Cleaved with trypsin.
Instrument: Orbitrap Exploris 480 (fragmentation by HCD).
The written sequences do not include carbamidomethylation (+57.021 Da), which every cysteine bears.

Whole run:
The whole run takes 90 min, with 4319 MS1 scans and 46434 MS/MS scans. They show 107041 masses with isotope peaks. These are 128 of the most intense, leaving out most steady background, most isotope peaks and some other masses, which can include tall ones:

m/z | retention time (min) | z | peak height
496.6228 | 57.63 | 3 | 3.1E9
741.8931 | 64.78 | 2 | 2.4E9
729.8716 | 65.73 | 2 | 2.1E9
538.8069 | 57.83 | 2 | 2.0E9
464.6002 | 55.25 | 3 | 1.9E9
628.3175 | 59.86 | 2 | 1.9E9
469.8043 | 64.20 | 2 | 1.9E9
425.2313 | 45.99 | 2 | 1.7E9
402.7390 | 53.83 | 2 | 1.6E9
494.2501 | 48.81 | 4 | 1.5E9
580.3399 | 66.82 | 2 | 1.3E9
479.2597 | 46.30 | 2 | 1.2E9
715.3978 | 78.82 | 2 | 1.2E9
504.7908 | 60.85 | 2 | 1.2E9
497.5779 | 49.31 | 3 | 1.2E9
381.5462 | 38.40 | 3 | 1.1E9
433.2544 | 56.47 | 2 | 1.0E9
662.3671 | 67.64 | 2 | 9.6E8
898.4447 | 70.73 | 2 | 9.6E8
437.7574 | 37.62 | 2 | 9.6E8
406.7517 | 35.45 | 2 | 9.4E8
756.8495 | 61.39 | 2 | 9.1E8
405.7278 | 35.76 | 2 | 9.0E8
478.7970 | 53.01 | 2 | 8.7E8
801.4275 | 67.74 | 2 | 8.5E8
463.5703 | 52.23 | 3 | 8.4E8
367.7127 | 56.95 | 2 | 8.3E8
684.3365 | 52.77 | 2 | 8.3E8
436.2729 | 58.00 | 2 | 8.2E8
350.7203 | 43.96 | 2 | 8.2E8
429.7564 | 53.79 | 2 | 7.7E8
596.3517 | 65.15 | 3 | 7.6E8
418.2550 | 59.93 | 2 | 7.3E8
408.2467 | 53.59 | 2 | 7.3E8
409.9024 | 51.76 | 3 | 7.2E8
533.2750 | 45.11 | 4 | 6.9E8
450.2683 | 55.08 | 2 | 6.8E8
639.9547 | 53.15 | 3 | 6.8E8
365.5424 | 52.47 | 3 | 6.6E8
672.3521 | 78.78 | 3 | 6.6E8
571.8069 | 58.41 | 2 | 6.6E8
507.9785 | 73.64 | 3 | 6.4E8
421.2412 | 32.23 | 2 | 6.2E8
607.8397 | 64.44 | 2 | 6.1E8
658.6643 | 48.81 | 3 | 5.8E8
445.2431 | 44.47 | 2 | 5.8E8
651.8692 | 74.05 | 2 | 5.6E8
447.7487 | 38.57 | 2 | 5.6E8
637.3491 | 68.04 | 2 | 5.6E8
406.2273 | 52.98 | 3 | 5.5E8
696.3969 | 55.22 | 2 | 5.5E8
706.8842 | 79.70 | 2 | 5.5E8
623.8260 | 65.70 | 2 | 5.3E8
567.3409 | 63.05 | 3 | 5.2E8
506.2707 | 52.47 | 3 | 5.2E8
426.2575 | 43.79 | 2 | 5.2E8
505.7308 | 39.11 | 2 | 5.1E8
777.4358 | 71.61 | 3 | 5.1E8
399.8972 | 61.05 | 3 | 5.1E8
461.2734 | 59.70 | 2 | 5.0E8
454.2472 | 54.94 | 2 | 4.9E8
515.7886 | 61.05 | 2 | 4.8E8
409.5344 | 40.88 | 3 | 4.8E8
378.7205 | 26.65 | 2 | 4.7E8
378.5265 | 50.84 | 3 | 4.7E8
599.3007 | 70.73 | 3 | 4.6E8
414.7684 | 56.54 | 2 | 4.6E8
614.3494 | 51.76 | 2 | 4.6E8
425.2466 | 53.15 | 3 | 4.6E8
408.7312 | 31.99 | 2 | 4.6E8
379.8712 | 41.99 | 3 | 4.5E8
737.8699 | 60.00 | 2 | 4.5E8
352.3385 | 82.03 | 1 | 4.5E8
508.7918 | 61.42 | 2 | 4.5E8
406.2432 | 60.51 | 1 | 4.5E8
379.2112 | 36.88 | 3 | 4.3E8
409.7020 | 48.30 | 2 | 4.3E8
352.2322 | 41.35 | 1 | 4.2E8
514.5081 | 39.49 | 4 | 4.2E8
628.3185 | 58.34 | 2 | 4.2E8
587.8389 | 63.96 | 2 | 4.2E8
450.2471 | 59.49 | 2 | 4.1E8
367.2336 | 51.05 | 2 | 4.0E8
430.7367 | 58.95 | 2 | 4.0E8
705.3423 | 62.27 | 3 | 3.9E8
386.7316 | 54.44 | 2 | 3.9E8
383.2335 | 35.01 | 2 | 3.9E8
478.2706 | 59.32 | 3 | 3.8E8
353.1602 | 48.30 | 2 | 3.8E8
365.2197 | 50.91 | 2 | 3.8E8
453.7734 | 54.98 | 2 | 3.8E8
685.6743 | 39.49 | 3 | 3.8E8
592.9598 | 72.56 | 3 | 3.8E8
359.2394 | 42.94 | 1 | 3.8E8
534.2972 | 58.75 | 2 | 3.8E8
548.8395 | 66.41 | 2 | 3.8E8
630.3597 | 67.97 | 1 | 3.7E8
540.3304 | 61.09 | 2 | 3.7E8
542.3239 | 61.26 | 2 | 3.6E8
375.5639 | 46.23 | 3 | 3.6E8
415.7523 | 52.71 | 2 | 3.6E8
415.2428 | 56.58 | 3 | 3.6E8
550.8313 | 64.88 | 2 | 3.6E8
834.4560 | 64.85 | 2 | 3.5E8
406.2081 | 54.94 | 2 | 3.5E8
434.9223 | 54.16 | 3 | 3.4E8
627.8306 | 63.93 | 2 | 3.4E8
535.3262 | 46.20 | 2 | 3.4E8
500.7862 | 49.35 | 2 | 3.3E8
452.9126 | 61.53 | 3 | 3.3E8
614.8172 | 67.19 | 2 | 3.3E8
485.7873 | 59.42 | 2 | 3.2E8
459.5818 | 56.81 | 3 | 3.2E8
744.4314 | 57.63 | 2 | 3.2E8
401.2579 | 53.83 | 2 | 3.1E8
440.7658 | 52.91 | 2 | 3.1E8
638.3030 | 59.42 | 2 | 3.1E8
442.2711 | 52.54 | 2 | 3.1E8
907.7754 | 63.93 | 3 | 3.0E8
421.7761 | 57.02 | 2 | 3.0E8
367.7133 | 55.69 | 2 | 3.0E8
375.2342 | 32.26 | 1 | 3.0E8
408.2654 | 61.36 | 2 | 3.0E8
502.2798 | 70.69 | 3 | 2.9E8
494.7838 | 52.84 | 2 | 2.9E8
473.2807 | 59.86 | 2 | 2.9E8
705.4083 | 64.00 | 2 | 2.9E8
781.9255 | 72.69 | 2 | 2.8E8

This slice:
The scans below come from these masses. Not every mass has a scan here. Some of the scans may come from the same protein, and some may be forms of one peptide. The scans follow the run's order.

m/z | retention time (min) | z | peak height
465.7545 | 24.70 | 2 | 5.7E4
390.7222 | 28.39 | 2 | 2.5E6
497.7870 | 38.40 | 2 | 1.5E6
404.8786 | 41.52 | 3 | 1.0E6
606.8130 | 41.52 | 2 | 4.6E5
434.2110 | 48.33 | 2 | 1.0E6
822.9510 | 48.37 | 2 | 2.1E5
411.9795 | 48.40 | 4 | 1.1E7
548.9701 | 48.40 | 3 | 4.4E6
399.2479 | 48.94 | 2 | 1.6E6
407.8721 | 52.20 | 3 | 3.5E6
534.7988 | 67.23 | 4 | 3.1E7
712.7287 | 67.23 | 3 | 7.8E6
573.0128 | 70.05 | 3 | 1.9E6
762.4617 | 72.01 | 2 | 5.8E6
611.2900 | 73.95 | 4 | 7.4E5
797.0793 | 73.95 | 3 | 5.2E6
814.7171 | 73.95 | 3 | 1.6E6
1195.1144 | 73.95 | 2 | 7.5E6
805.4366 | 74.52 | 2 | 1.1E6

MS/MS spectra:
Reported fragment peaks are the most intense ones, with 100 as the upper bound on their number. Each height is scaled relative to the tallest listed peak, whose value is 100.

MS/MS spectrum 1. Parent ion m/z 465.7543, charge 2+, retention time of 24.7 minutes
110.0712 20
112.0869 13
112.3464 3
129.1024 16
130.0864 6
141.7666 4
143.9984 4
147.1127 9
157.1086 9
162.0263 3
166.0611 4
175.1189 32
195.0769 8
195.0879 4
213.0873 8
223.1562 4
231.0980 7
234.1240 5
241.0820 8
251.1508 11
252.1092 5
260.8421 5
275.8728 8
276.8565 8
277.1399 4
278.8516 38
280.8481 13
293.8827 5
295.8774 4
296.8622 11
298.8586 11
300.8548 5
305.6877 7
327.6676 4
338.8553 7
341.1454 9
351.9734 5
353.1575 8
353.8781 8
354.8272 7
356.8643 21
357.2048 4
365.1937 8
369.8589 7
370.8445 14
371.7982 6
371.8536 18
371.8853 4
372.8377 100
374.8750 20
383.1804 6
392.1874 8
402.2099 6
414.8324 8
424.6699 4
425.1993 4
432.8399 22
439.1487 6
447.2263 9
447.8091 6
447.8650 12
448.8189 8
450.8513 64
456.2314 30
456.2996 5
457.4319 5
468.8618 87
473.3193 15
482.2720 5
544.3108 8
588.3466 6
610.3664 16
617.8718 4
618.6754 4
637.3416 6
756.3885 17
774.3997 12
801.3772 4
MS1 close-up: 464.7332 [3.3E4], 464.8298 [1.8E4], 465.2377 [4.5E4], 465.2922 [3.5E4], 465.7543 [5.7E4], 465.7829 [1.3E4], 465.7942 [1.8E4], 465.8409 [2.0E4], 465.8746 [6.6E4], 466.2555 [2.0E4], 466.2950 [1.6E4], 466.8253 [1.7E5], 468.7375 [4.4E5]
Ion assignments: 175.1189 [y1 +R], 637.3416 [y5], 774.3997 [y6 +H], 544.3108 [b4], 756.3885 [b6 +PD], 157.1086 [y1-H2O], 277.1399 [b2-NH3], 110.0712 [imm. H], 112.0869 [imm. R-NH3]
Possible peptides: {"RHIHPDR": "55%"}

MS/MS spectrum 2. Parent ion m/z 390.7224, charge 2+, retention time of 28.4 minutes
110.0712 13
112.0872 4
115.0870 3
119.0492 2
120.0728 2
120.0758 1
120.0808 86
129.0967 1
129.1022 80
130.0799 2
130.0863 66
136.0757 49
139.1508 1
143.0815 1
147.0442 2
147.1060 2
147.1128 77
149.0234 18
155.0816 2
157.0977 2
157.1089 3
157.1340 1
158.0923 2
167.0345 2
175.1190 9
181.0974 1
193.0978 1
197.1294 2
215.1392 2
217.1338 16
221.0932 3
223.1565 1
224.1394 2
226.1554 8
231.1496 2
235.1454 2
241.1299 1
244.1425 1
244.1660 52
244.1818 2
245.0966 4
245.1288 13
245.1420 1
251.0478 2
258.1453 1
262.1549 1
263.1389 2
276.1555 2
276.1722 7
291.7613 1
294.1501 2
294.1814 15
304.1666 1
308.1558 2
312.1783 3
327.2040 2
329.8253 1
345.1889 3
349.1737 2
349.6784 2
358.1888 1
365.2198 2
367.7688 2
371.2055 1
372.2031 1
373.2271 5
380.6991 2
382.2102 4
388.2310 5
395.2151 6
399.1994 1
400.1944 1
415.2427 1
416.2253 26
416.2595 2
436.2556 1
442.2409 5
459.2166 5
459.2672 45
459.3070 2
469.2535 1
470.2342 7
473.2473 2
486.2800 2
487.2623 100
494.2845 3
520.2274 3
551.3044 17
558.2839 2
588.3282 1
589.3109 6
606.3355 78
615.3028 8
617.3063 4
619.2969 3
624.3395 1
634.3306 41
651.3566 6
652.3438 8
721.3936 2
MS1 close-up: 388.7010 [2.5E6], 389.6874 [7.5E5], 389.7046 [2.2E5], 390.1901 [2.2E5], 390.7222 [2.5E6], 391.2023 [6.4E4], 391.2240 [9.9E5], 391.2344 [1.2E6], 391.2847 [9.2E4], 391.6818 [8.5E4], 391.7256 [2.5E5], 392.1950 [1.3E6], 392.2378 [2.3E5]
Ion assignments: 147.1128 [y1 +K], 294.1814 [y2 +F], 365.2198 [y3 +A], 436.2556 [y4 +A], 624.3395 [y6 +TS], 345.1889 [b3 +RTS], 416.2253 [b4 +A], 487.2623 [b5 +A], 634.3306 [b6 +F], 129.1022 [y1-H2O], 130.0863 [y1-NH3], 276.1722 [y2-H2O], 241.1299 [b2-NH3], 399.1994 [b4-NH3], 469.2535 [b5-H2O], 470.2342 [b5-NH3], 617.3063 [b6-NH3], 388.2310 [a4], 459.2672 [a5], 606.3355 [a6], 382.2102 [precursor-NH3^2], 115.0870 [internal AA-CO], 143.0815 [internal AA], 112.0872 [imm. R-NH3], 120.0808 [imm. F]
Possible peptides: {"RTSAAFK": "98%"}

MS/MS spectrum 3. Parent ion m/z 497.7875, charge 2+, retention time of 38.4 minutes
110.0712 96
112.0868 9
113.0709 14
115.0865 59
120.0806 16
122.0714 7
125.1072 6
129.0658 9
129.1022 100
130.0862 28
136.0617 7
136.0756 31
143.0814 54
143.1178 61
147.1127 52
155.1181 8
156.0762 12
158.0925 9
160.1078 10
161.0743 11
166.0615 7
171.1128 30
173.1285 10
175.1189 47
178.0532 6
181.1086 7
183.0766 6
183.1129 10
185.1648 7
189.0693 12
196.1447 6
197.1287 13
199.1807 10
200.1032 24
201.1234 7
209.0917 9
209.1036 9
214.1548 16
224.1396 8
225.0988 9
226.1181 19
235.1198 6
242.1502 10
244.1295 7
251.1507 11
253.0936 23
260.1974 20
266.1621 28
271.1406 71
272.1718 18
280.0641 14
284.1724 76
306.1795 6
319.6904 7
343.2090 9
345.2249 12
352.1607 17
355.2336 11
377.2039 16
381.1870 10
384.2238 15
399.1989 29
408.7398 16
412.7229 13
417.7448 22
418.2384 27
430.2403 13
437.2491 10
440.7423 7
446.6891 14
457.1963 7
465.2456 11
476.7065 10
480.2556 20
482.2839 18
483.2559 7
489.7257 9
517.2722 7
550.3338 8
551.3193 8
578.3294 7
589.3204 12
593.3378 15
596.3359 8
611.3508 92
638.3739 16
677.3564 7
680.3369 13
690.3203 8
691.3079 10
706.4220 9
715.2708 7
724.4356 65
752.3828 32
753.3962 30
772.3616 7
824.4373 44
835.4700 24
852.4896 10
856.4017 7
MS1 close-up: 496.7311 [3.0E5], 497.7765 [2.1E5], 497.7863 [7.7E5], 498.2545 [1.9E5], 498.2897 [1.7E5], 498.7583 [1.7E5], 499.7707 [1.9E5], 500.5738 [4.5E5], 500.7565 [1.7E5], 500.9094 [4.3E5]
Ion assignments: 147.1127 [y1 +K], 284.1724 [y2 +H], 399.1989 [y3 +D], 611.3508 [y5 +IV], 306.1795 [y5^2], 724.4356 [y6 +I], 852.4896 [y7 +Q], 143.0814 [b2 +AA], 271.1406 [b3 +Q], 384.2238 [b4 +I], 129.1022 [y1-H2O], 130.0862 [y1-NH3], 266.1621 [y2-H2O], 381.1870 [y3-H2O], 480.2556 [y4-H2O], 593.3378 [y5-H2O], 706.4220 [y6-H2O], 835.4700 [y7-NH3], 417.7448 [y7-H2O^2], 418.2384 [y7-NH3^2], 115.0865 [a2], 200.1032 [internal AQ], 214.1548 [internal QI-CO], 225.0988 [internal DH-CO], 242.1502 [internal QI], 253.0936 [internal DH], 352.1607 [internal VDH], 355.2336 [internal QII], 465.2456 [internal IVDH], 110.0712 [imm. H]
Possible peptides: {"AAQIIVDHK": "99%"}

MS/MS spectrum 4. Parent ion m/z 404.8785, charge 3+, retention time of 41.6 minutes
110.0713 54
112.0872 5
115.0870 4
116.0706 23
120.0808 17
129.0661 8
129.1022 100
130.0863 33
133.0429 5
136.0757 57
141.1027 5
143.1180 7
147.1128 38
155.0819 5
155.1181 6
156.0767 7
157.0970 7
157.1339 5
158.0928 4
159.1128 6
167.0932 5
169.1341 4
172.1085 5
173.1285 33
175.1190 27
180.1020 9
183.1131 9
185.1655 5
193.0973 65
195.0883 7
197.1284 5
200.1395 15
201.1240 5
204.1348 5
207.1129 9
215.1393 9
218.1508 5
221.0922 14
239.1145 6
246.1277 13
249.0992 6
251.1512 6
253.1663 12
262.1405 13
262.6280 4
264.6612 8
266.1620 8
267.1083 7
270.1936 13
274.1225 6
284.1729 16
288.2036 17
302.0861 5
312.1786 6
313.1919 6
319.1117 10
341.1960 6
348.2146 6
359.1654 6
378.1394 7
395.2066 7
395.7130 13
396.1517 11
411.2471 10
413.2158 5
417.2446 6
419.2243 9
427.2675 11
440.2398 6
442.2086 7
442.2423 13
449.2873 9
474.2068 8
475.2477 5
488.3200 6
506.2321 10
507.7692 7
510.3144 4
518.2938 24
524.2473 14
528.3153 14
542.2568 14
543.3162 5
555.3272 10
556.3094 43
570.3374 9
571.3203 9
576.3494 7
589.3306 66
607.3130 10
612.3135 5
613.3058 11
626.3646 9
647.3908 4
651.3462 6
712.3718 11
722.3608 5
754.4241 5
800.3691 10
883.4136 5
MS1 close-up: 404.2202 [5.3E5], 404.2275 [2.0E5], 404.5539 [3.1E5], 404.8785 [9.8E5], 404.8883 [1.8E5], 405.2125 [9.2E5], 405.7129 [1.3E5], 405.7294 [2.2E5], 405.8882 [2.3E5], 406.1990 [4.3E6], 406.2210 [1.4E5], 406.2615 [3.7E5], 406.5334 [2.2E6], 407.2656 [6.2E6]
Ion assignments: 147.1128 [y1 +K], 204.1348 [y2 +G], 341.1960 [y3 +H], 442.2423 [y4 +T], 555.3272 [y5 +L], 626.3646 [y6 +A], 754.4241 [y8 +GA], 129.1022 [y1-H2O], 130.0863 [y1-NH3], 110.0713 [imm. H]
Possible peptides: {"ESIEGAALTHGK": "90%"}

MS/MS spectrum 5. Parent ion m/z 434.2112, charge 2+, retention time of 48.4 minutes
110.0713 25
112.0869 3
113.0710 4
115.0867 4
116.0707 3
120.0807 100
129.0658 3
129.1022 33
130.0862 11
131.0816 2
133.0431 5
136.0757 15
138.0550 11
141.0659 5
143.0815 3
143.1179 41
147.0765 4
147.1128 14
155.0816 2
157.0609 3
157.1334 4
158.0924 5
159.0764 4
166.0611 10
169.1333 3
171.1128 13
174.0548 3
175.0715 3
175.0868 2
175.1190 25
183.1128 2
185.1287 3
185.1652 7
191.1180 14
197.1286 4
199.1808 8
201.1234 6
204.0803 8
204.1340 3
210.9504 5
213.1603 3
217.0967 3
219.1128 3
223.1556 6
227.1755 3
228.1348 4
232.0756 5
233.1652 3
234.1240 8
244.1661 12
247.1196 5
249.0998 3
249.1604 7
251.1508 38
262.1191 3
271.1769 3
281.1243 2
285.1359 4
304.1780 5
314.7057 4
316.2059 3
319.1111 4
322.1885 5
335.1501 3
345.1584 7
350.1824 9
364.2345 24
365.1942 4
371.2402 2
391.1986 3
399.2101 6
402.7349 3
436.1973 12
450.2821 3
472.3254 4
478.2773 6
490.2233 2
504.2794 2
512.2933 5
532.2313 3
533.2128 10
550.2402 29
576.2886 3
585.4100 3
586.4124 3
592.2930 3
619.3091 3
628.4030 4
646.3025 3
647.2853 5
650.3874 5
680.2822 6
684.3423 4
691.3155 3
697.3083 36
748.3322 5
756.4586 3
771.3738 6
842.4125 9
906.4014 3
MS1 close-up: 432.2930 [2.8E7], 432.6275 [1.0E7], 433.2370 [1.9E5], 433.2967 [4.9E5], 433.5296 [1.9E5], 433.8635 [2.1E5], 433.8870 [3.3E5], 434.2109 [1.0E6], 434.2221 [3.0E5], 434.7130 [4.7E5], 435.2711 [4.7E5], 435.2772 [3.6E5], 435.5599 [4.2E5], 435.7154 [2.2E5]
Ion assignments: 175.1190 [y1 +R], 335.1501 [y2 +C], 436.1973 [y3 +T], 550.2402 [y4 +N], 697.3083 [y5 +F], 171.1128 [b2 +GL], 158.0924 [y1-NH3], 532.2313 [y4-H2O], 533.2128 [y4-NH3], 680.2822 [y5-NH3], 143.1179 [a2], 112.0869 [imm. R-NH3], 120.0807 [imm. F], 133.0431 [imm. C(cam)]
Possible peptides: {"GLFNTCR": "85%"}
Another precursor seems to contribute: CALIASGDLSHR [z=3] - 232.0756 [b2], 345.1584 [b3], 399.2101 [y3], 512.2933 [y4], 684.3423 [y6], 771.3738 [y7], 842.4125 [y8]

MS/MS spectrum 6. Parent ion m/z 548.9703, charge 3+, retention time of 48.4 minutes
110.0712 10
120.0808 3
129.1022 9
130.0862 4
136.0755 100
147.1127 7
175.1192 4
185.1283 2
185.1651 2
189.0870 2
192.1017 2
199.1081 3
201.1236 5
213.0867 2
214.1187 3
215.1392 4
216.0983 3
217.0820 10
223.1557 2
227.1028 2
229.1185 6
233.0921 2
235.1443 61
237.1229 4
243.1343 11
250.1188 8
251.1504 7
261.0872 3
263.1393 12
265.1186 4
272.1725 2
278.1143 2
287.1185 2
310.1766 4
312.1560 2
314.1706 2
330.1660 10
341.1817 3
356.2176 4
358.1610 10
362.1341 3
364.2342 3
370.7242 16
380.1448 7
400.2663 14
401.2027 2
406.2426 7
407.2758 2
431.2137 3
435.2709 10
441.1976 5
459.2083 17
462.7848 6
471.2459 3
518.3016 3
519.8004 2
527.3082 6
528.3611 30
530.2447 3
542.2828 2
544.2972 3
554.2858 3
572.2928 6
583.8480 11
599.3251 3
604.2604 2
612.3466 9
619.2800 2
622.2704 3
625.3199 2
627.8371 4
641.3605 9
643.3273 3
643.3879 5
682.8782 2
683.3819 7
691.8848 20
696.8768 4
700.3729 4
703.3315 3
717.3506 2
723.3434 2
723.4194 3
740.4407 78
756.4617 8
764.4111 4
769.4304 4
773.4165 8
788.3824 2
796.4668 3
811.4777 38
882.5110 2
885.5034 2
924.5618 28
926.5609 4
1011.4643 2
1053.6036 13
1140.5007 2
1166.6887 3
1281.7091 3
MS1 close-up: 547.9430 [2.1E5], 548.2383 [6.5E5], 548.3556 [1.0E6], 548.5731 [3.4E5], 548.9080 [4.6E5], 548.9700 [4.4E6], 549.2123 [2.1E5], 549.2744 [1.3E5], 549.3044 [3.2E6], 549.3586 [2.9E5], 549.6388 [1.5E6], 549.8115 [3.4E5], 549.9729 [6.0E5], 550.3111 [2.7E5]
Ion assignments: 147.1127 [y1 +K], 400.2663 [y3 +PR], 528.3611 [y4 +K], 643.3879 [y5 +D], 740.4407 [y6 +P], 370.7242 [y6^2], 811.4777 [y7 +A], 406.2426 [y7^2], 924.5618 [y8 +L], 462.7848 [y8^2], 1053.6036 [y9 +E], 527.3082 [y9^2], 1166.6887 [y10 +L], 583.8480 [y10^2], 1281.7091 [y11 +D], 641.3605 [y11^2], 691.8848 [y12^2 +T], 773.4165 [y13^2 +Y], 263.1393 [b2 +VY], 129.1022 [y1-H2O], 130.0862 [y1-NH3], 723.4194 [y6-NH3], 518.3016 [y9-H2O^2], 682.8782 [y12-H2O^2], 764.4111 [y13-H2O^2], 703.3315 [b6-H2O], 235.1443 [a2], 185.1283 [internal LA], 189.0870 [internal TD-CO], 201.1236 [internal DL-CO], 213.0867 [internal PD], 215.1392 [internal LE-CO], 217.0820 [internal TD], 229.1185 [internal DL], 237.1229 [internal YT-CO], 243.1343 [internal LE], 265.1186 [internal YT], 312.1560 [internal TDL-H2O], 314.1706 [internal ELA], 330.1660 [internal TDL], 341.1817 [internal PDK], 356.2176 [internal LEL], 358.1610 [internal DLE], 362.1341 [internal YTD-H2O], 380.1448 [internal YTD], 459.2083 [internal TDLE], 471.2459 [internal DLEL], 136.0755 [imm. Y]
Possible peptides: {"VYTDLELAPDKPRK": "99%"}

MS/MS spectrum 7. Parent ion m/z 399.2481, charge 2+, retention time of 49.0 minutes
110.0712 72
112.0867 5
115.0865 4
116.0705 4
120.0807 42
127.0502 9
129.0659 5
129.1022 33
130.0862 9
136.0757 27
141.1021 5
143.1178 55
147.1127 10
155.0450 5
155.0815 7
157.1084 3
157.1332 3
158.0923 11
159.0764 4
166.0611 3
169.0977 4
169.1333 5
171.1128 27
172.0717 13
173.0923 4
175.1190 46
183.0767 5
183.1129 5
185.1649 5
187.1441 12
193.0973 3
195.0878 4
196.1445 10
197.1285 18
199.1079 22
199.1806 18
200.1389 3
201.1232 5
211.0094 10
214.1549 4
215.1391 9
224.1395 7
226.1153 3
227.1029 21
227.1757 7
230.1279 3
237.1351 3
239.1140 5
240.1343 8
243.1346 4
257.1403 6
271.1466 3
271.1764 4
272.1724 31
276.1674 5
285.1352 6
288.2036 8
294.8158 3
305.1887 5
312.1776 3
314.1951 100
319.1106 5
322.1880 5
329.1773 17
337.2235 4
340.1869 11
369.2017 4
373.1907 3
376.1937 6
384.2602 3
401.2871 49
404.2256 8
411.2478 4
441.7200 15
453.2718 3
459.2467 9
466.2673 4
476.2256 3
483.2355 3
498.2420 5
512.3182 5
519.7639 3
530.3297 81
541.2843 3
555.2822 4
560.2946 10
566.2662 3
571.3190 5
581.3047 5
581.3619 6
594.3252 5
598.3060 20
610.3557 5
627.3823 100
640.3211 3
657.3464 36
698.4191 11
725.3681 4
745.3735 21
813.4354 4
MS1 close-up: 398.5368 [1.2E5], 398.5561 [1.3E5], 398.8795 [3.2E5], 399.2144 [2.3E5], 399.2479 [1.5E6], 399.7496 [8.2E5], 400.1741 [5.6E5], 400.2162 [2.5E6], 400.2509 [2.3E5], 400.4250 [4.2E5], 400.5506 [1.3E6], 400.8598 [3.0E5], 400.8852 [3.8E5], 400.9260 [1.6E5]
Ion assignments: 175.1190 [y1 +R], 288.2036 [y2 +I], 401.2871 [y3 +L], 530.3297 [y4 +E], 627.3823 [y5 +P], 314.1951 [y5^2], 698.4191 [y6 +A], 171.1128 [b2 +VA], 157.1084 [y1-H2O], 158.0923 [y1-NH3], 271.1764 [y2-NH3], 384.2602 [y3-NH3], 512.3182 [y4-H2O], 610.3557 [y5-NH3], 305.1887 [y5-H2O^2], 143.1178 [a2], 340.1869 [internal PEL], 453.2718 [internal PELI], 112.0867 [imm. R-NH3]
Possible peptides: {"VAPELIR": "99%"}
Another precursor seems to contribute: GNLTGVPTHFR [z=3] - 172.0717 [b2], 322.1880 [y2], 459.2467 [y3], 560.2946 [y4], 657.3464 [y5], 813.4354 [y7]

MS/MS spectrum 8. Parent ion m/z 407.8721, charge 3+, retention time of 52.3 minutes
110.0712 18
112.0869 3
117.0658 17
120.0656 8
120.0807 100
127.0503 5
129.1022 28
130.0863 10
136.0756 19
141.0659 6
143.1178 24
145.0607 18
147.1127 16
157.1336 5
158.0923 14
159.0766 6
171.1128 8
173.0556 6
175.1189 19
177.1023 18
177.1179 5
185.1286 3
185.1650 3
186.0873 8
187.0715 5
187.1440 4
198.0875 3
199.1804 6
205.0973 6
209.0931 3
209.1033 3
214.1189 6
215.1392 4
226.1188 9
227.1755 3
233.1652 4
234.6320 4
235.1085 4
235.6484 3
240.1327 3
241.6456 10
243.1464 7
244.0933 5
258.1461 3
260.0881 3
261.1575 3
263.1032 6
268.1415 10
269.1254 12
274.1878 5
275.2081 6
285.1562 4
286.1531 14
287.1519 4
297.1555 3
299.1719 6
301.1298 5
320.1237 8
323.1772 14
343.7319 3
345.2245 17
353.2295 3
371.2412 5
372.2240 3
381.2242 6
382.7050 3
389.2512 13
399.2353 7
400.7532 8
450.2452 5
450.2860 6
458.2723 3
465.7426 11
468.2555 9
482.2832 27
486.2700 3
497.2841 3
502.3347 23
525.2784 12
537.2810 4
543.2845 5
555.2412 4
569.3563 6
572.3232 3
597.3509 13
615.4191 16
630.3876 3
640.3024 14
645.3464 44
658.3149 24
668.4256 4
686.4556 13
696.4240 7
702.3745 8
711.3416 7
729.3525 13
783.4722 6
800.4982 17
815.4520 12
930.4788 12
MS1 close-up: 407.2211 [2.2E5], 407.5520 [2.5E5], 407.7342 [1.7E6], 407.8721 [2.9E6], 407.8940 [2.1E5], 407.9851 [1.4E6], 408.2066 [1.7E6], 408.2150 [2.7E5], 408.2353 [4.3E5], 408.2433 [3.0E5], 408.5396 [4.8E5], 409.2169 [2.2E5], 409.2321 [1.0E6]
Ion assignments: 175.1189 [y1 +R], 274.1878 [y2 +V], 345.2245 [y3 +A], 482.2832 [y4 +H], 241.6456 [y4^2], 645.3464 [y5 +Y], 323.1772 [y5^2], 815.4520 [y7 +GI], 930.4788 [y8 +D], 465.7426 [y8^2], 145.0607 [b2 +SG], 158.0923 [y1-NH3], 127.0503 [b2-H2O], 117.0658 [a2], 320.1237 [internal GFD], 110.0712 [imm. H], 112.0869 [imm. R-NH3], 120.0807 [imm. F], 136.0756 [imm. Y]
Possible peptides: {"SGFDGIYHAVR": "99%"}
Another precursor seems to contribute: ERISGDAVNALLNKK [z=4] - 147.1127 [y1], 275.2081 [y2], 286.1531 [b2], 389.2512 [y3], 399.2353 [b3], 486.2700 [b4], 502.3347 [y4], 543.2845 [b5], 615.4191 [y5], 658.3149 [b6], 686.4556 [y6], 729.3525 [b7], 800.4982 [y7]

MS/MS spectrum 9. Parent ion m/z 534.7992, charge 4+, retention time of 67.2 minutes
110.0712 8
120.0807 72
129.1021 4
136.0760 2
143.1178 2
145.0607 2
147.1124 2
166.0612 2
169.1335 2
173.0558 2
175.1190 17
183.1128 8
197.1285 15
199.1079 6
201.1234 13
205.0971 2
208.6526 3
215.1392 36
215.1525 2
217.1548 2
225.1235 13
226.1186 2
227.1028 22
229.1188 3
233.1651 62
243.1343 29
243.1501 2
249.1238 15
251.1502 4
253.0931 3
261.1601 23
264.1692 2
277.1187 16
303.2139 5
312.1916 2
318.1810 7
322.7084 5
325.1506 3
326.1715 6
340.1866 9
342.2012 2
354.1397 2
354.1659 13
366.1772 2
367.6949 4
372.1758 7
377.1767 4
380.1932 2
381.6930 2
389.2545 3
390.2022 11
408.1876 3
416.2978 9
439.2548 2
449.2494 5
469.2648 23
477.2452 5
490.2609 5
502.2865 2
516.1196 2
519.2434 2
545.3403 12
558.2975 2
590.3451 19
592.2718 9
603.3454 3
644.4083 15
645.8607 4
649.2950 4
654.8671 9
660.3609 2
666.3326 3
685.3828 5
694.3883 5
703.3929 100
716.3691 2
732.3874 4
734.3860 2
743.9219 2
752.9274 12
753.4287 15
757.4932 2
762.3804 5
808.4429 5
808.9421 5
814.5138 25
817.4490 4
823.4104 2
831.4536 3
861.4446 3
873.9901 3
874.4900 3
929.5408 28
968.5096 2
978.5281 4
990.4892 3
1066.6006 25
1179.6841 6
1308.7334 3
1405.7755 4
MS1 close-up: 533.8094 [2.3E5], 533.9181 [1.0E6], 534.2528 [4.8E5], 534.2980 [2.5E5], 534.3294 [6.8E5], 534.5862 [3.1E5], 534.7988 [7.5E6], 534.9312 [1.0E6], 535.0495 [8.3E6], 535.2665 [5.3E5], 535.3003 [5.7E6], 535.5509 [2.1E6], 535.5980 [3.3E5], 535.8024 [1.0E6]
Ion assignments: 416.2978 [y4], 208.6526 [y4^2], 545.3403 [y5 +E], 644.4083 [y6 +V], 322.7084 [y6^2], 757.4932 [y7 +L], 814.5138 [y8 +G], 929.5408 [y9 +D], 1066.6006 [y10 +H], 1179.6841 [y11 +I], 590.3451 [y11^2], 1308.7334 [y12 +E], 654.8671 [y12^2], 1405.7755 [y13 +P], 703.3929 [y13^2], 469.2648 [y13^3], 752.9274 [y14^2 +V], 502.2865 [y14^3], 817.4490 [y15^2 +E], 873.9901 [y16^2 +L], 261.1601 [b2 +LF], 390.2022 [b3 +E], 264.1692 [y5-H2O^2], 645.8607 [y12-H2O^2], 694.3883 [y13-H2O^2], 743.9219 [y14-H2O^2], 808.4429 [y15-H2O^2], 808.9421 [y15-NH3^2], 243.1501 [b2-H2O], 233.1651 [a2], 145.0607 [internal DG-CO], 169.1335 [internal VP-CO], 173.0558 [internal DG], 197.1285 [internal VP], 199.1079 [internal PE-CO], 201.1234 [internal EV-CO], 215.1392 [internal EL-CO], 225.1235 [internal EL-H2O], 227.1028 [internal PE], 229.1188 [internal EV], 243.1343 [internal EL], 249.1238 [internal FE-CO], 251.1502 [internal IH], 253.0931 [internal HD], 277.1187 [internal FE], 326.1715 [internal EVP], 340.1866 [internal PEI], 366.1772 [internal IHD], 380.1932 [internal EIH], 649.2950 [internal PEIHDG], 110.0712 [imm. H], 120.0807 [imm. F], 753.4287 [y14^2 M+1], 874.4900 [y16^2 M+1]
Possible peptides: {"LFELEVPEIHDGLVEIKGV": "90%"}

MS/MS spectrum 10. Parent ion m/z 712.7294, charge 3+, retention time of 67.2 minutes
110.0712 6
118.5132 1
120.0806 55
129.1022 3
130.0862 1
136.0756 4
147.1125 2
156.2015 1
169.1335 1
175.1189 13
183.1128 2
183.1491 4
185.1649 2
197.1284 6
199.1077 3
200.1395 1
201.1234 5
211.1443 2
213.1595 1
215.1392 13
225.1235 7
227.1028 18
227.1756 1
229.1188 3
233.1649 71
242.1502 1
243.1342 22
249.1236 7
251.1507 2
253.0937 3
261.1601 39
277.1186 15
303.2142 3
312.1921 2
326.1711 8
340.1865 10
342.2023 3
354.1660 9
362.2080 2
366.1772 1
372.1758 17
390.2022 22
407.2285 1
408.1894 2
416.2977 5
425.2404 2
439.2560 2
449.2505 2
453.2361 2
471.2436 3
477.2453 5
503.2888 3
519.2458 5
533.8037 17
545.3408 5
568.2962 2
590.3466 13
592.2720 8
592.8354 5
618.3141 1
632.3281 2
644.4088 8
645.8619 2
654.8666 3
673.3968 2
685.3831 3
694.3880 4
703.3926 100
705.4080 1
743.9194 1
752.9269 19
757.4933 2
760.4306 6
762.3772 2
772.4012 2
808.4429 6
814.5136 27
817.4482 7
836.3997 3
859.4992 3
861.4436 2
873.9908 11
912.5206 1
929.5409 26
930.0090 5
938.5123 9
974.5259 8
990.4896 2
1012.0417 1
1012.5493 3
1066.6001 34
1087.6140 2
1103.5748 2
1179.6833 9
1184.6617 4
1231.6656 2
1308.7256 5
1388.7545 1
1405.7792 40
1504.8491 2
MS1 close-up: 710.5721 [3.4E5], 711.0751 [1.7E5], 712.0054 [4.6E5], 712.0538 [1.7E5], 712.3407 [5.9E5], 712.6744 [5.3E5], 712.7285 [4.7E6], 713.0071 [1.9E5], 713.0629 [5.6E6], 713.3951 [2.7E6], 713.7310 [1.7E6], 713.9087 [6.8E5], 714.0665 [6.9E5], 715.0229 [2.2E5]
The same neutral mass as scan 9, in a different charge state and at about the same time. The peaks in common include scan 9's y11^2, y12, y12^2, y13, y13^2, y14^2, y15^2 and y16^2.
Ion assignments: 416.2977 [y4], 545.3408 [y5 +E], 644.4088 [y6 +V], 757.4933 [y7 +L], 814.5136 [y8 +G], 929.5409 [y9 +D], 1066.6001 [y10 +H], 533.8037 [y10^2], 1179.6833 [y11 +I], 590.3466 [y11^2], 1308.7256 [y12 +E], 654.8666 [y12^2], 1405.7792 [y13 +P], 703.3926 [y13^2], 1504.8491 [y14 +V], 752.9269 [y14^2], 817.4482 [y15^2 +E], 873.9908 [y16^2 +L], 938.5123 [y17^2 +E], 1012.0417 [y18^2 +F], 261.1601 [b2 +LF], 390.2022 [b3 +E], 503.2888 [b4 +L], 632.3281 [b5 +E], 912.5206 [y9-NH3], 645.8619 [y12-H2O^2], 1388.7545 [y13-NH3], 694.3880 [y13-H2O^2], 743.9194 [y14-H2O^2], 808.4429 [y15-H2O^2], 930.0090 [y17-NH3^2], 233.1649 [a2], 362.2080 [a3], 169.1335 [internal VP-CO], 185.1649 [internal LV-CO], 197.1284 [internal VP], 199.1077 [internal PE-CO], 201.1234 [internal EV-CO], 213.1595 [internal LV], 215.1392 [internal EL-CO], 225.1235 [internal EL-H2O], 227.1028 [internal PE], 229.1188 [internal EV], 243.1342 [internal EL], 249.1236 [internal FE-CO], 251.1507 [internal IH], 253.0937 [internal HD], 277.1186 [internal FE], 326.1711 [internal EVP], 340.1865 [internal PEI], 342.2023 [internal LEV], 366.1772 [internal IHD], 439.2560 [internal LEVP], 519.2458 [internal FELE], 110.0712 [imm. H], 120.0806 [imm. F], 1012.5493 [y18^2 M+1]
Possible peptides: {"LFELEVPEIHDGLVEIKGV": "90%"}

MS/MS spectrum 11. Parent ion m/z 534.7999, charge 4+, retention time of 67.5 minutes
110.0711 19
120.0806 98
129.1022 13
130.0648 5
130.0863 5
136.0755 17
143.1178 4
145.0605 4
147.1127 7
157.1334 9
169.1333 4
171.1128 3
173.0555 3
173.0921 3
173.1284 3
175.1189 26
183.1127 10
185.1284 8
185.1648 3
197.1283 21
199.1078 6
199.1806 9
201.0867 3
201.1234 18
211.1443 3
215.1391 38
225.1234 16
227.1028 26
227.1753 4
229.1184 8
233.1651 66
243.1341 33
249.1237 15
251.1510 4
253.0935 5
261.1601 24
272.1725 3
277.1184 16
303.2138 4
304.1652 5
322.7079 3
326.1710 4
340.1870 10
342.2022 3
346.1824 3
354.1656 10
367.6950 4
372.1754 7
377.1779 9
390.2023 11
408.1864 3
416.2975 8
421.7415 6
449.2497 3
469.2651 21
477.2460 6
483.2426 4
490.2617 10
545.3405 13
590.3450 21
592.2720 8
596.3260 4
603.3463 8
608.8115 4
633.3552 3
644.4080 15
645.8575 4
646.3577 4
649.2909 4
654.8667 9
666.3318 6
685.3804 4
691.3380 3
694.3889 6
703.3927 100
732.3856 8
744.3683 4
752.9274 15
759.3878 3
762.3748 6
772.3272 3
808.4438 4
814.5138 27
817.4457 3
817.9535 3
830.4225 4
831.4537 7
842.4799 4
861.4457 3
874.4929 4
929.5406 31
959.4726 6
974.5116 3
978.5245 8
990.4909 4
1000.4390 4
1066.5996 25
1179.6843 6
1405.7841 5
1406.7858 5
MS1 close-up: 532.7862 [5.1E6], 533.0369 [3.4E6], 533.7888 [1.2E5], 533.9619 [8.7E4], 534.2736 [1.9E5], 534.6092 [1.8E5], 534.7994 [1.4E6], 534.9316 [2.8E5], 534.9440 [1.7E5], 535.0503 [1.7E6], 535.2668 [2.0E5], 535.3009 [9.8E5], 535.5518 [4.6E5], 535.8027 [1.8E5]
Same precursor as scan 9 and at about the same time. Shared peaks include scan 9's y11, y11^2, y12^2, y13, y13^2, y13^3, y14^2 and y15^2.
Ion assignments: 416.2975 [y4], 545.3405 [y5 +E], 644.4080 [y6 +V], 322.7079 [y6^2], 814.5138 [y8 +GL], 929.5406 [y9 +D], 1066.5996 [y10 +H], 1179.6843 [y11 +I], 590.3450 [y11^2], 654.8667 [y12^2 +E], 1405.7841 [y13 +P], 703.3927 [y13^2], 469.2651 [y13^3], 752.9274 [y14^2 +V], 817.4457 [y15^2 +E], 261.1601 [b2 +LF], 390.2023 [b3 +E], 645.8575 [y12-H2O^2], 646.3577 [y12-NH3^2], 694.3889 [y13-H2O^2], 808.4438 [y15-H2O^2], 233.1651 [a2], 143.1178 [internal GL-CO], 145.0605 [internal DG-CO], 169.1333 [internal VP-CO], 171.1128 [internal GL], 173.0555 [internal DG], 197.1283 [internal VP], 199.1078 [internal PE-CO], 201.1234 [internal EV-CO], 215.1391 [internal EL-CO], 225.1234 [internal EL-H2O], 227.1028 [internal PE], 229.1184 [internal EV], 243.1341 [internal EL], 249.1237 [internal FE-CO], 251.1510 [internal IH], 253.0935 [internal HD], 277.1184 [internal FE], 326.1710 [internal EVP], 340.1870 [internal PEI], 477.2460 [internal PEIH], 110.0711 [imm. H], 120.0806 [imm. F], 817.9535 [y15^2 M+1], 1406.7858 [y13 M+1]
Possible peptides: {"LFELEVPEIHDGLVEIKGV": "90%"}

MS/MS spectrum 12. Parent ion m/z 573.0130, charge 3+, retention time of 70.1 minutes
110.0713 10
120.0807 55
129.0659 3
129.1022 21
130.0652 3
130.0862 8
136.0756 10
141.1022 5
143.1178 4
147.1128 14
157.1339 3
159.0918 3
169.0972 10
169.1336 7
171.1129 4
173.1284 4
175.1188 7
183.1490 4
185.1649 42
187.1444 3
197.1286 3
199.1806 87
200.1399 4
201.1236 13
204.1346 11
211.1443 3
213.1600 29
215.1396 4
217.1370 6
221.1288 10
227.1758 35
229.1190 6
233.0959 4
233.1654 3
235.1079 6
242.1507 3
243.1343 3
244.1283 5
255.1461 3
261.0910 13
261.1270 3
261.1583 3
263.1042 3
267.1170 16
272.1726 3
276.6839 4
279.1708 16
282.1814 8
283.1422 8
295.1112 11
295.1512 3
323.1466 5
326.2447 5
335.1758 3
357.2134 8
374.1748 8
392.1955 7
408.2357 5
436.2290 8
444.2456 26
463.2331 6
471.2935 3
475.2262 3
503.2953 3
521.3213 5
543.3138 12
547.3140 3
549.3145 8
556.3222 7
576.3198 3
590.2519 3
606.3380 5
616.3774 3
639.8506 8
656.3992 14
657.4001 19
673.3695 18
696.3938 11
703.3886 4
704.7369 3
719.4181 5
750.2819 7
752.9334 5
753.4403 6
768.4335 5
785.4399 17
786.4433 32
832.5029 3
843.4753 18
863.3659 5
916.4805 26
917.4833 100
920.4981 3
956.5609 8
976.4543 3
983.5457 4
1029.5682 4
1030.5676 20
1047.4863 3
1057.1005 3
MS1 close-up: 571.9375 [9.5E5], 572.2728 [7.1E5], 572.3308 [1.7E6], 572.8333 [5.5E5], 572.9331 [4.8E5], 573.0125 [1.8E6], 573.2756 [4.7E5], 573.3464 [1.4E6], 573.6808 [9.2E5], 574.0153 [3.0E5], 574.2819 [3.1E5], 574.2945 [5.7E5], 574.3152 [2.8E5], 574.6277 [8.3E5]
Ion assignments: 147.1128 [y1 +K], 204.1346 [y2 +G], 335.1758 [y3 +M], 392.1955 [y4 +G], 463.2331 [y5 +A], 576.3198 [y6 +L], 673.3695 [y7 +P], 843.4753 [y9 +GL], 956.5609 [y10 +I], 547.3140 [y11^2 +H], 639.8506 [y14^2 +GAG], 696.3938 [y15^2 +L], 752.9334 [y16^2 +I], 213.1600 [b2 +LV], 326.2447 [b3 +I], 129.1022 [y1-H2O], 130.0862 [y1-NH3], 185.1649 [a2], 242.1507 [internal LGA], 282.1814 [internal PLA], 323.1466 [internal GAGH], 110.0713 [imm. H], 753.4403 [y16^2 M+1]
Possible peptides: {"LVILGAGHIGLPLAGMGK": "99%"}

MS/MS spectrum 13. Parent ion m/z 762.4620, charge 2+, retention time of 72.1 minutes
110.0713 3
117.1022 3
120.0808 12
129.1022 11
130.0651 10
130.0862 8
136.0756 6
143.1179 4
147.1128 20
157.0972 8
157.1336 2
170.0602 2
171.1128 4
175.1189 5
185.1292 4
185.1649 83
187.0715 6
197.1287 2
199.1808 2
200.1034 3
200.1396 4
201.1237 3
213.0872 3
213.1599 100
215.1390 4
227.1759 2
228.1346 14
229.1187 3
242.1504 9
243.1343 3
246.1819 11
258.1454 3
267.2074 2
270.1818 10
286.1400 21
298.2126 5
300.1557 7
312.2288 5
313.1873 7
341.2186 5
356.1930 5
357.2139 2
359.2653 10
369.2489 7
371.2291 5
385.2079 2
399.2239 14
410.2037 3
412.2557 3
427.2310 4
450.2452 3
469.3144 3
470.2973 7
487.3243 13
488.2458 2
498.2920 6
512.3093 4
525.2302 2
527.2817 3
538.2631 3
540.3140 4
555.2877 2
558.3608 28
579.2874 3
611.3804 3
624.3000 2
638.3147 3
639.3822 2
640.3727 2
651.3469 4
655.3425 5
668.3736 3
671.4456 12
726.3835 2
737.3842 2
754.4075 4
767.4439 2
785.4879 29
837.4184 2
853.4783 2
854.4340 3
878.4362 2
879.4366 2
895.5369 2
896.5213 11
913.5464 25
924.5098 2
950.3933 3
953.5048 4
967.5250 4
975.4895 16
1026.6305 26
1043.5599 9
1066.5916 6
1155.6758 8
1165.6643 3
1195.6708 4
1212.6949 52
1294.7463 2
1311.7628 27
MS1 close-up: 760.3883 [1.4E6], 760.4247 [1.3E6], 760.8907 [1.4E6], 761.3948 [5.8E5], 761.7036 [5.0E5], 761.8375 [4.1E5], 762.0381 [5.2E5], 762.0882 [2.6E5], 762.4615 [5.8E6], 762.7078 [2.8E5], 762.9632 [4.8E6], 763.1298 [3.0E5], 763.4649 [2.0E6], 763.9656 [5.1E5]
Ion assignments: 147.1128 [y1 +K], 246.1819 [y2 +V], 359.2653 [y3 +L], 487.3243 [y4 +Q], 558.3608 [y5 +A], 671.4456 [y6 +I], 785.4879 [y7 +N], 913.5464 [y8 +Q], 1026.6305 [y9 +L], 1155.6758 [y10 +E], 1212.6949 [y11 +G], 1311.7628 [y12 +V], 213.1599 [b2 +VL], 312.2288 [b3 +V], 369.2489 [b4 +G], 498.2920 [b5 +E], 611.3804 [b6 +L], 853.4783 [b8 +QN], 1165.6643 [b11 +IAQ], 129.1022 [y1-H2O], 130.0862 [y1-NH3], 469.3144 [y4-H2O], 470.2973 [y4-NH3], 896.5213 [y8-NH3], 1195.6708 [y11-NH3], 1294.7463 [y12-NH3], 185.1649 [a2], 157.0972 [internal VG], 157.1336 [internal IA-CO], 185.1292 [internal IA], 187.0715 [internal GE], 200.1034 [internal AQ], 200.1396 [internal NI-CO], 215.1390 [internal EL-CO], 228.1346 [internal NI], 242.1504 [internal LQ], 243.1343 [internal EL], 270.1818 [internal LVG], 286.1400 [internal VGE], 300.1557 [internal GEL], 313.1873 [internal IAQ], 341.2186 [internal QLV], 356.1930 [internal LQN], 399.2239 [internal LVGE], 412.2557 [internal AQLV], 427.2310 [internal QNIA]
Possible peptides: {"VLVGELQNIAQLVK": "99%"}
Another precursor seems to contribute: MGDTVTFESVIQPDALEFQR [z=3] - 175.1189 [y1], 450.2452 [y3], 579.2874 [y4], 878.4362 [y7], 975.4895 [y8]

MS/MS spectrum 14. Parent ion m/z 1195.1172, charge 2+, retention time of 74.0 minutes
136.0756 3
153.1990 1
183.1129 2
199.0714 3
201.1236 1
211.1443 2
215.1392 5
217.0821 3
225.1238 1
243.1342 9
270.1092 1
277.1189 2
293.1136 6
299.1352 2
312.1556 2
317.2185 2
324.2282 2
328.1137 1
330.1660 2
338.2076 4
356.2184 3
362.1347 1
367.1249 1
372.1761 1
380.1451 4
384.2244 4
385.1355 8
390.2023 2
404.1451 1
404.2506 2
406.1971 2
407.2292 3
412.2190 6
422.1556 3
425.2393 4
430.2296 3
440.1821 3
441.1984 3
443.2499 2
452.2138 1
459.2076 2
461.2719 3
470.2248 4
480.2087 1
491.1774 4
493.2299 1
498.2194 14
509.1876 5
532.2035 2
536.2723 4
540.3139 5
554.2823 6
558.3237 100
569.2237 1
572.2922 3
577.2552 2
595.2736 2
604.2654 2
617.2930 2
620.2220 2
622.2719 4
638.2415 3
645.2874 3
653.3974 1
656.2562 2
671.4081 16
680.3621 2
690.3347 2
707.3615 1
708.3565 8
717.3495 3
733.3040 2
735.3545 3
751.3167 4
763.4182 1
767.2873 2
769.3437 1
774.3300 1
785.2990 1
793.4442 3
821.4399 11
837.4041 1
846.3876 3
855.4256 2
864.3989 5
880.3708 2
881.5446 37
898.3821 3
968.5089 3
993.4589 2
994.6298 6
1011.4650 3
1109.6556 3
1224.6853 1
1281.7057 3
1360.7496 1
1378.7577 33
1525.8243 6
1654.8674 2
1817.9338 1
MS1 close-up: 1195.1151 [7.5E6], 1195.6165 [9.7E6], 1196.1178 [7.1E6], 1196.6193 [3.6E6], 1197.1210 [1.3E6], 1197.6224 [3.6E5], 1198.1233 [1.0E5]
Ion assignments: 317.2185 [y3 +GLK], 404.2506 [y4 +S], 461.2719 [y5 +G], 558.3237 [y6 +P], 671.4081 [y7 +I], 881.5446 [y9 +PI], 994.6298 [y10 +I], 1109.6556 [y11 +D], 1224.6853 [y12 +D], 1281.7057 [y13 +G], 1378.7577 [y14 +P], 1525.8243 [y15 +F], 763.4182 [y15^2], 1654.8674 [y16 +E], 1817.9338 [y17 +Y], 243.1342 [b2 +EL], 356.2184 [b3 +L], 443.2499 [b4 +S], 572.2922 [b5 +E], 735.3545 [b6 +Y], 864.3989 [b7 +E], 1011.4650 [b8 +F], 540.3139 [y6-H2O], 653.3974 [y7-H2O], 1360.7496 [y14-H2O], 225.1238 [b2-H2O], 338.2076 [b3-H2O], 425.2393 [b4-H2O], 554.2823 [b5-H2O], 717.3495 [b6-H2O], 846.3876 [b7-H2O], 993.4589 [b8-H2O], 215.1392 [a2], 707.3615 [a6], 183.1129 [internal LS-H2O], 199.0714 [internal SE-H2O], 201.1236 [internal LS], 211.1443 [internal IP], 217.0821 [internal SE], 270.1092 [internal PGD], 277.1189 [internal EF], 293.1136 [internal EY], 299.1352 [internal PGSG], 312.1556 [internal LSE-H2O], 324.2282 [internal IPI], 330.1660 [internal LSE], 362.1347 [internal SEY-H2O], 380.1451 [internal SEY], 385.1355 [internal PGDD], 404.1451 [internal EYE-H2O], 412.2190 [internal PGSGL], 422.1556 [internal EYE], 440.1821 [internal YEF], 441.1984 [internal DDIP], 493.2299 [internal LSEY], 498.2194 [internal PGDDI], 509.1876 [internal SEYE], 569.2237 [internal EYEF], 595.2736 [internal PGDDIP], 136.0756 [imm. Y]
Possible peptides: {"ELLSEYEFPGDDIPIIPGSGLK": "99%"}

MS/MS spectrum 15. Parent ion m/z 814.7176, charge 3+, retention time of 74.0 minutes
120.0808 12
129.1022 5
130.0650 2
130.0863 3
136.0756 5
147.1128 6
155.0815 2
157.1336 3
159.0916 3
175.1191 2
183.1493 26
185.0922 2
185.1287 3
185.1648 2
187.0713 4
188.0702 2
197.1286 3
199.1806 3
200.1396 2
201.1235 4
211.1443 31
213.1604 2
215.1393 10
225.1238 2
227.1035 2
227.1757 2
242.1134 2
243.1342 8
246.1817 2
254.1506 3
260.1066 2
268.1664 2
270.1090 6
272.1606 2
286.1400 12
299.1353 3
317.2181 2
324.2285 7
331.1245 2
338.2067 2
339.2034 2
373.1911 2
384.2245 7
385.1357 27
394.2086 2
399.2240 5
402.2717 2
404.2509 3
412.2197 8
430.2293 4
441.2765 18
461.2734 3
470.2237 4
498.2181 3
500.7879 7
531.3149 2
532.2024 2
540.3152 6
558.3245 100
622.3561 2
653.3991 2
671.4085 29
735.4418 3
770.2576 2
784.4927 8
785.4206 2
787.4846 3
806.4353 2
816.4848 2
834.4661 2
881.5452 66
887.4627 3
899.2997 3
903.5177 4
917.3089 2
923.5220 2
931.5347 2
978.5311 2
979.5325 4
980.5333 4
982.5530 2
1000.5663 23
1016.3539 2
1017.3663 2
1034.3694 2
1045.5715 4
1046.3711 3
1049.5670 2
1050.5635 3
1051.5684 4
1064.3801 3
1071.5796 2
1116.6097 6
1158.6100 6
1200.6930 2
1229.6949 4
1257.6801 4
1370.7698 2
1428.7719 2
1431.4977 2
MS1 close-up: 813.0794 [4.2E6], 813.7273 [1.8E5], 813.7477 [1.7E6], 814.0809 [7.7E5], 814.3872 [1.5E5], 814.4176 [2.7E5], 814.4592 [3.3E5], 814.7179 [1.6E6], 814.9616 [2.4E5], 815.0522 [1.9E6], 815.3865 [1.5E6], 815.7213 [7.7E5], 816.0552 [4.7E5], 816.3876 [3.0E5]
Relative to scan 14, this peptide measures about 52.91 Da heavier. Shared peaks include scan 14's b2, y3, y4, y5, y6, y7 and y9. Shifted by that mass: that scan's b7 to 917.3089, b8 to 1064.3801.
Ion assignments: 147.1128 [y1 +K], 317.2181 [y3 +GL], 404.2509 [y4 +S], 461.2734 [y5 +G], 558.3245 [y6 +P], 671.4085 [y7 +I], 784.4927 [y8 +I], 881.5452 [y9 +P], 441.2765 [y9^2], 243.1342 [b2 +EL], 917.3089 [b7], 1064.3801 [b8 +F], 129.1022 [y1-H2O], 130.0863 [y1-NH3], 540.3152 [y6-H2O], 653.3991 [y7-H2O], 225.1238 [b2-H2O], 338.2067 [b3-H2O], 770.2576 [b6-H2O], 899.2997 [b7-H2O], 1046.3711 [b8-H2O], 215.1393 [a2], 155.0815 [internal PG], 183.1493 [internal IP-CO], 199.1806 [internal LL-CO], 201.1235 [internal LS], 211.1443 [internal IP], 227.1757 [internal LL], 242.1134 [internal PGS], 268.1664 [internal IPG], 270.1090 [internal PGD], 299.1353 [internal PGSG], 324.2285 [internal IPI], 385.1357 [internal PGDD], 412.2197 [internal PGSGL], 498.2181 [internal PGDDI], 120.0808 [imm. F], 136.0756 [imm. Y]
Possible peptides: {"ELLSEYEFPGDDIPIIPGSGLK plus an iron(III) ion in place of three protons (+52.911 Da), site not determined": "90%"}

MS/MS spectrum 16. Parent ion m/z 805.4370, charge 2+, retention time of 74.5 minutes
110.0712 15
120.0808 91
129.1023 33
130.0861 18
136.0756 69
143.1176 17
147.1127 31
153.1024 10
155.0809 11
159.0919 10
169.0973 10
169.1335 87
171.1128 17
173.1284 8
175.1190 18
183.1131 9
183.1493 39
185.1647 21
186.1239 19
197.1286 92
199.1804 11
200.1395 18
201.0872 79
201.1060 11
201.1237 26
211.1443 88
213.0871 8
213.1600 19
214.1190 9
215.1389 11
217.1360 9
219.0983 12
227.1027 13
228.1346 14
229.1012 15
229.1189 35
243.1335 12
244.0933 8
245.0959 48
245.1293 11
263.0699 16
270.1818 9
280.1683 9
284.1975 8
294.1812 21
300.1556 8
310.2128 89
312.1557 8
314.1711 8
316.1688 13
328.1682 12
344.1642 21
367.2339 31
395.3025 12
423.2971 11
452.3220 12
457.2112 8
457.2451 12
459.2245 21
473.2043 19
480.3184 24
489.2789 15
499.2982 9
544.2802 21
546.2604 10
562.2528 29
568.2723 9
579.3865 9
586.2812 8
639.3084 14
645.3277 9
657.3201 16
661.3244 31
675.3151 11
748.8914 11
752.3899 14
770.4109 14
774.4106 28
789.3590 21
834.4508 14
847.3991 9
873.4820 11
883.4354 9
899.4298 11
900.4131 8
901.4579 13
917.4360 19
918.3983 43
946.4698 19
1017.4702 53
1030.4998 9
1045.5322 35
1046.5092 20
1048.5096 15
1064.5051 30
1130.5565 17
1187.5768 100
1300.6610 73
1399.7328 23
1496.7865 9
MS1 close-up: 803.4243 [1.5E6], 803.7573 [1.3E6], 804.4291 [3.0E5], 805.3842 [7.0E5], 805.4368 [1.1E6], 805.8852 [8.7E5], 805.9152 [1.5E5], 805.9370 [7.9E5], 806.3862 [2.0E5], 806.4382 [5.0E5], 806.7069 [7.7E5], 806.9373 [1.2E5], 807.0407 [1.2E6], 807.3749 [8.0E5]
Ion assignments: 147.1127 [y1 +K], 294.1812 [y2 +F], 457.2451 [y3 +Y], 544.2802 [y4 +S], 675.3151 [y5 +M], 789.3590 [y6 +N], 918.3983 [y7 +E], 1017.4702 [y8 +V], 1130.5565 [y9 +L], 1187.5768 [y10 +G], 1300.6610 [y11 +L], 1399.7328 [y12 +V], 1496.7865 [y13 +P], 748.8914 [y13^2], 211.1443 [b2 +IP], 310.2128 [b3 +V], 423.2971 [b4 +L], 480.3184 [b5 +G], 129.1023 [y1-H2O], 130.0861 [y1-NH3], 183.1493 [a2], 395.3025 [a4], 452.3220 [a5], 270.1818 [internal VLG], 284.1975 [internal LGL], 367.2339 [internal PVLG], 579.3865 [internal PVLGLV], 120.0808 [imm. F], 136.0756 [imm. Y]
Possible peptides: {"IPVLGLVENMSYFK": "99%"}

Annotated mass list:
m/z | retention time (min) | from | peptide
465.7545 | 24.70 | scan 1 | RHIHPDR (uncertain)
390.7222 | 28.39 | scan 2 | RTSAAFK
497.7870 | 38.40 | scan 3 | AAQIIVDHK
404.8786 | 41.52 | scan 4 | ESIEGAALTHGK
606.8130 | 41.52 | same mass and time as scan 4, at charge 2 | ESIEGAALTHGK
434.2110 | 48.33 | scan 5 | GLFNTCR
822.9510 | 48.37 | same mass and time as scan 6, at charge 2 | VYTDLELAPDKPRK
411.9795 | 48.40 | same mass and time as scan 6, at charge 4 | VYTDLELAPDKPRK
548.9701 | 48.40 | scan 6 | VYTDLELAPDKPRK
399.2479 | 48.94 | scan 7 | VAPELIR
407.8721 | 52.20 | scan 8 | SGFDGIYHAVR
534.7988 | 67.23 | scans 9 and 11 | LFELEVPEIHDGLVEIKGV
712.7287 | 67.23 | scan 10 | LFELEVPEIHDGLVEIKGV
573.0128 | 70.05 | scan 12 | LVILGAGHIGLPLAGMGK
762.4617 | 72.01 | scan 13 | VLVGELQNIAQLVK
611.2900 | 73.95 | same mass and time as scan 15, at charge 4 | ELLSEYEFPGDDIPIIPGSGLK and an iron(III) ion in place of three protons (+52.911 Da), position not fixed by the fragments
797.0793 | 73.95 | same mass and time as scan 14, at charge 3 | ELLSEYEFPGDDIPIIPGSGLK
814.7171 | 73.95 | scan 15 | ELLSEYEFPGDDIPIIPGSGLK, carrying an iron(III) ion in place of three protons (+52.911 Da) at an undetermined site
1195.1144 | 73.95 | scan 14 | ELLSEYEFPGDDIPIIPGSGLK
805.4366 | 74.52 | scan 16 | IPVLGLVENMSYFK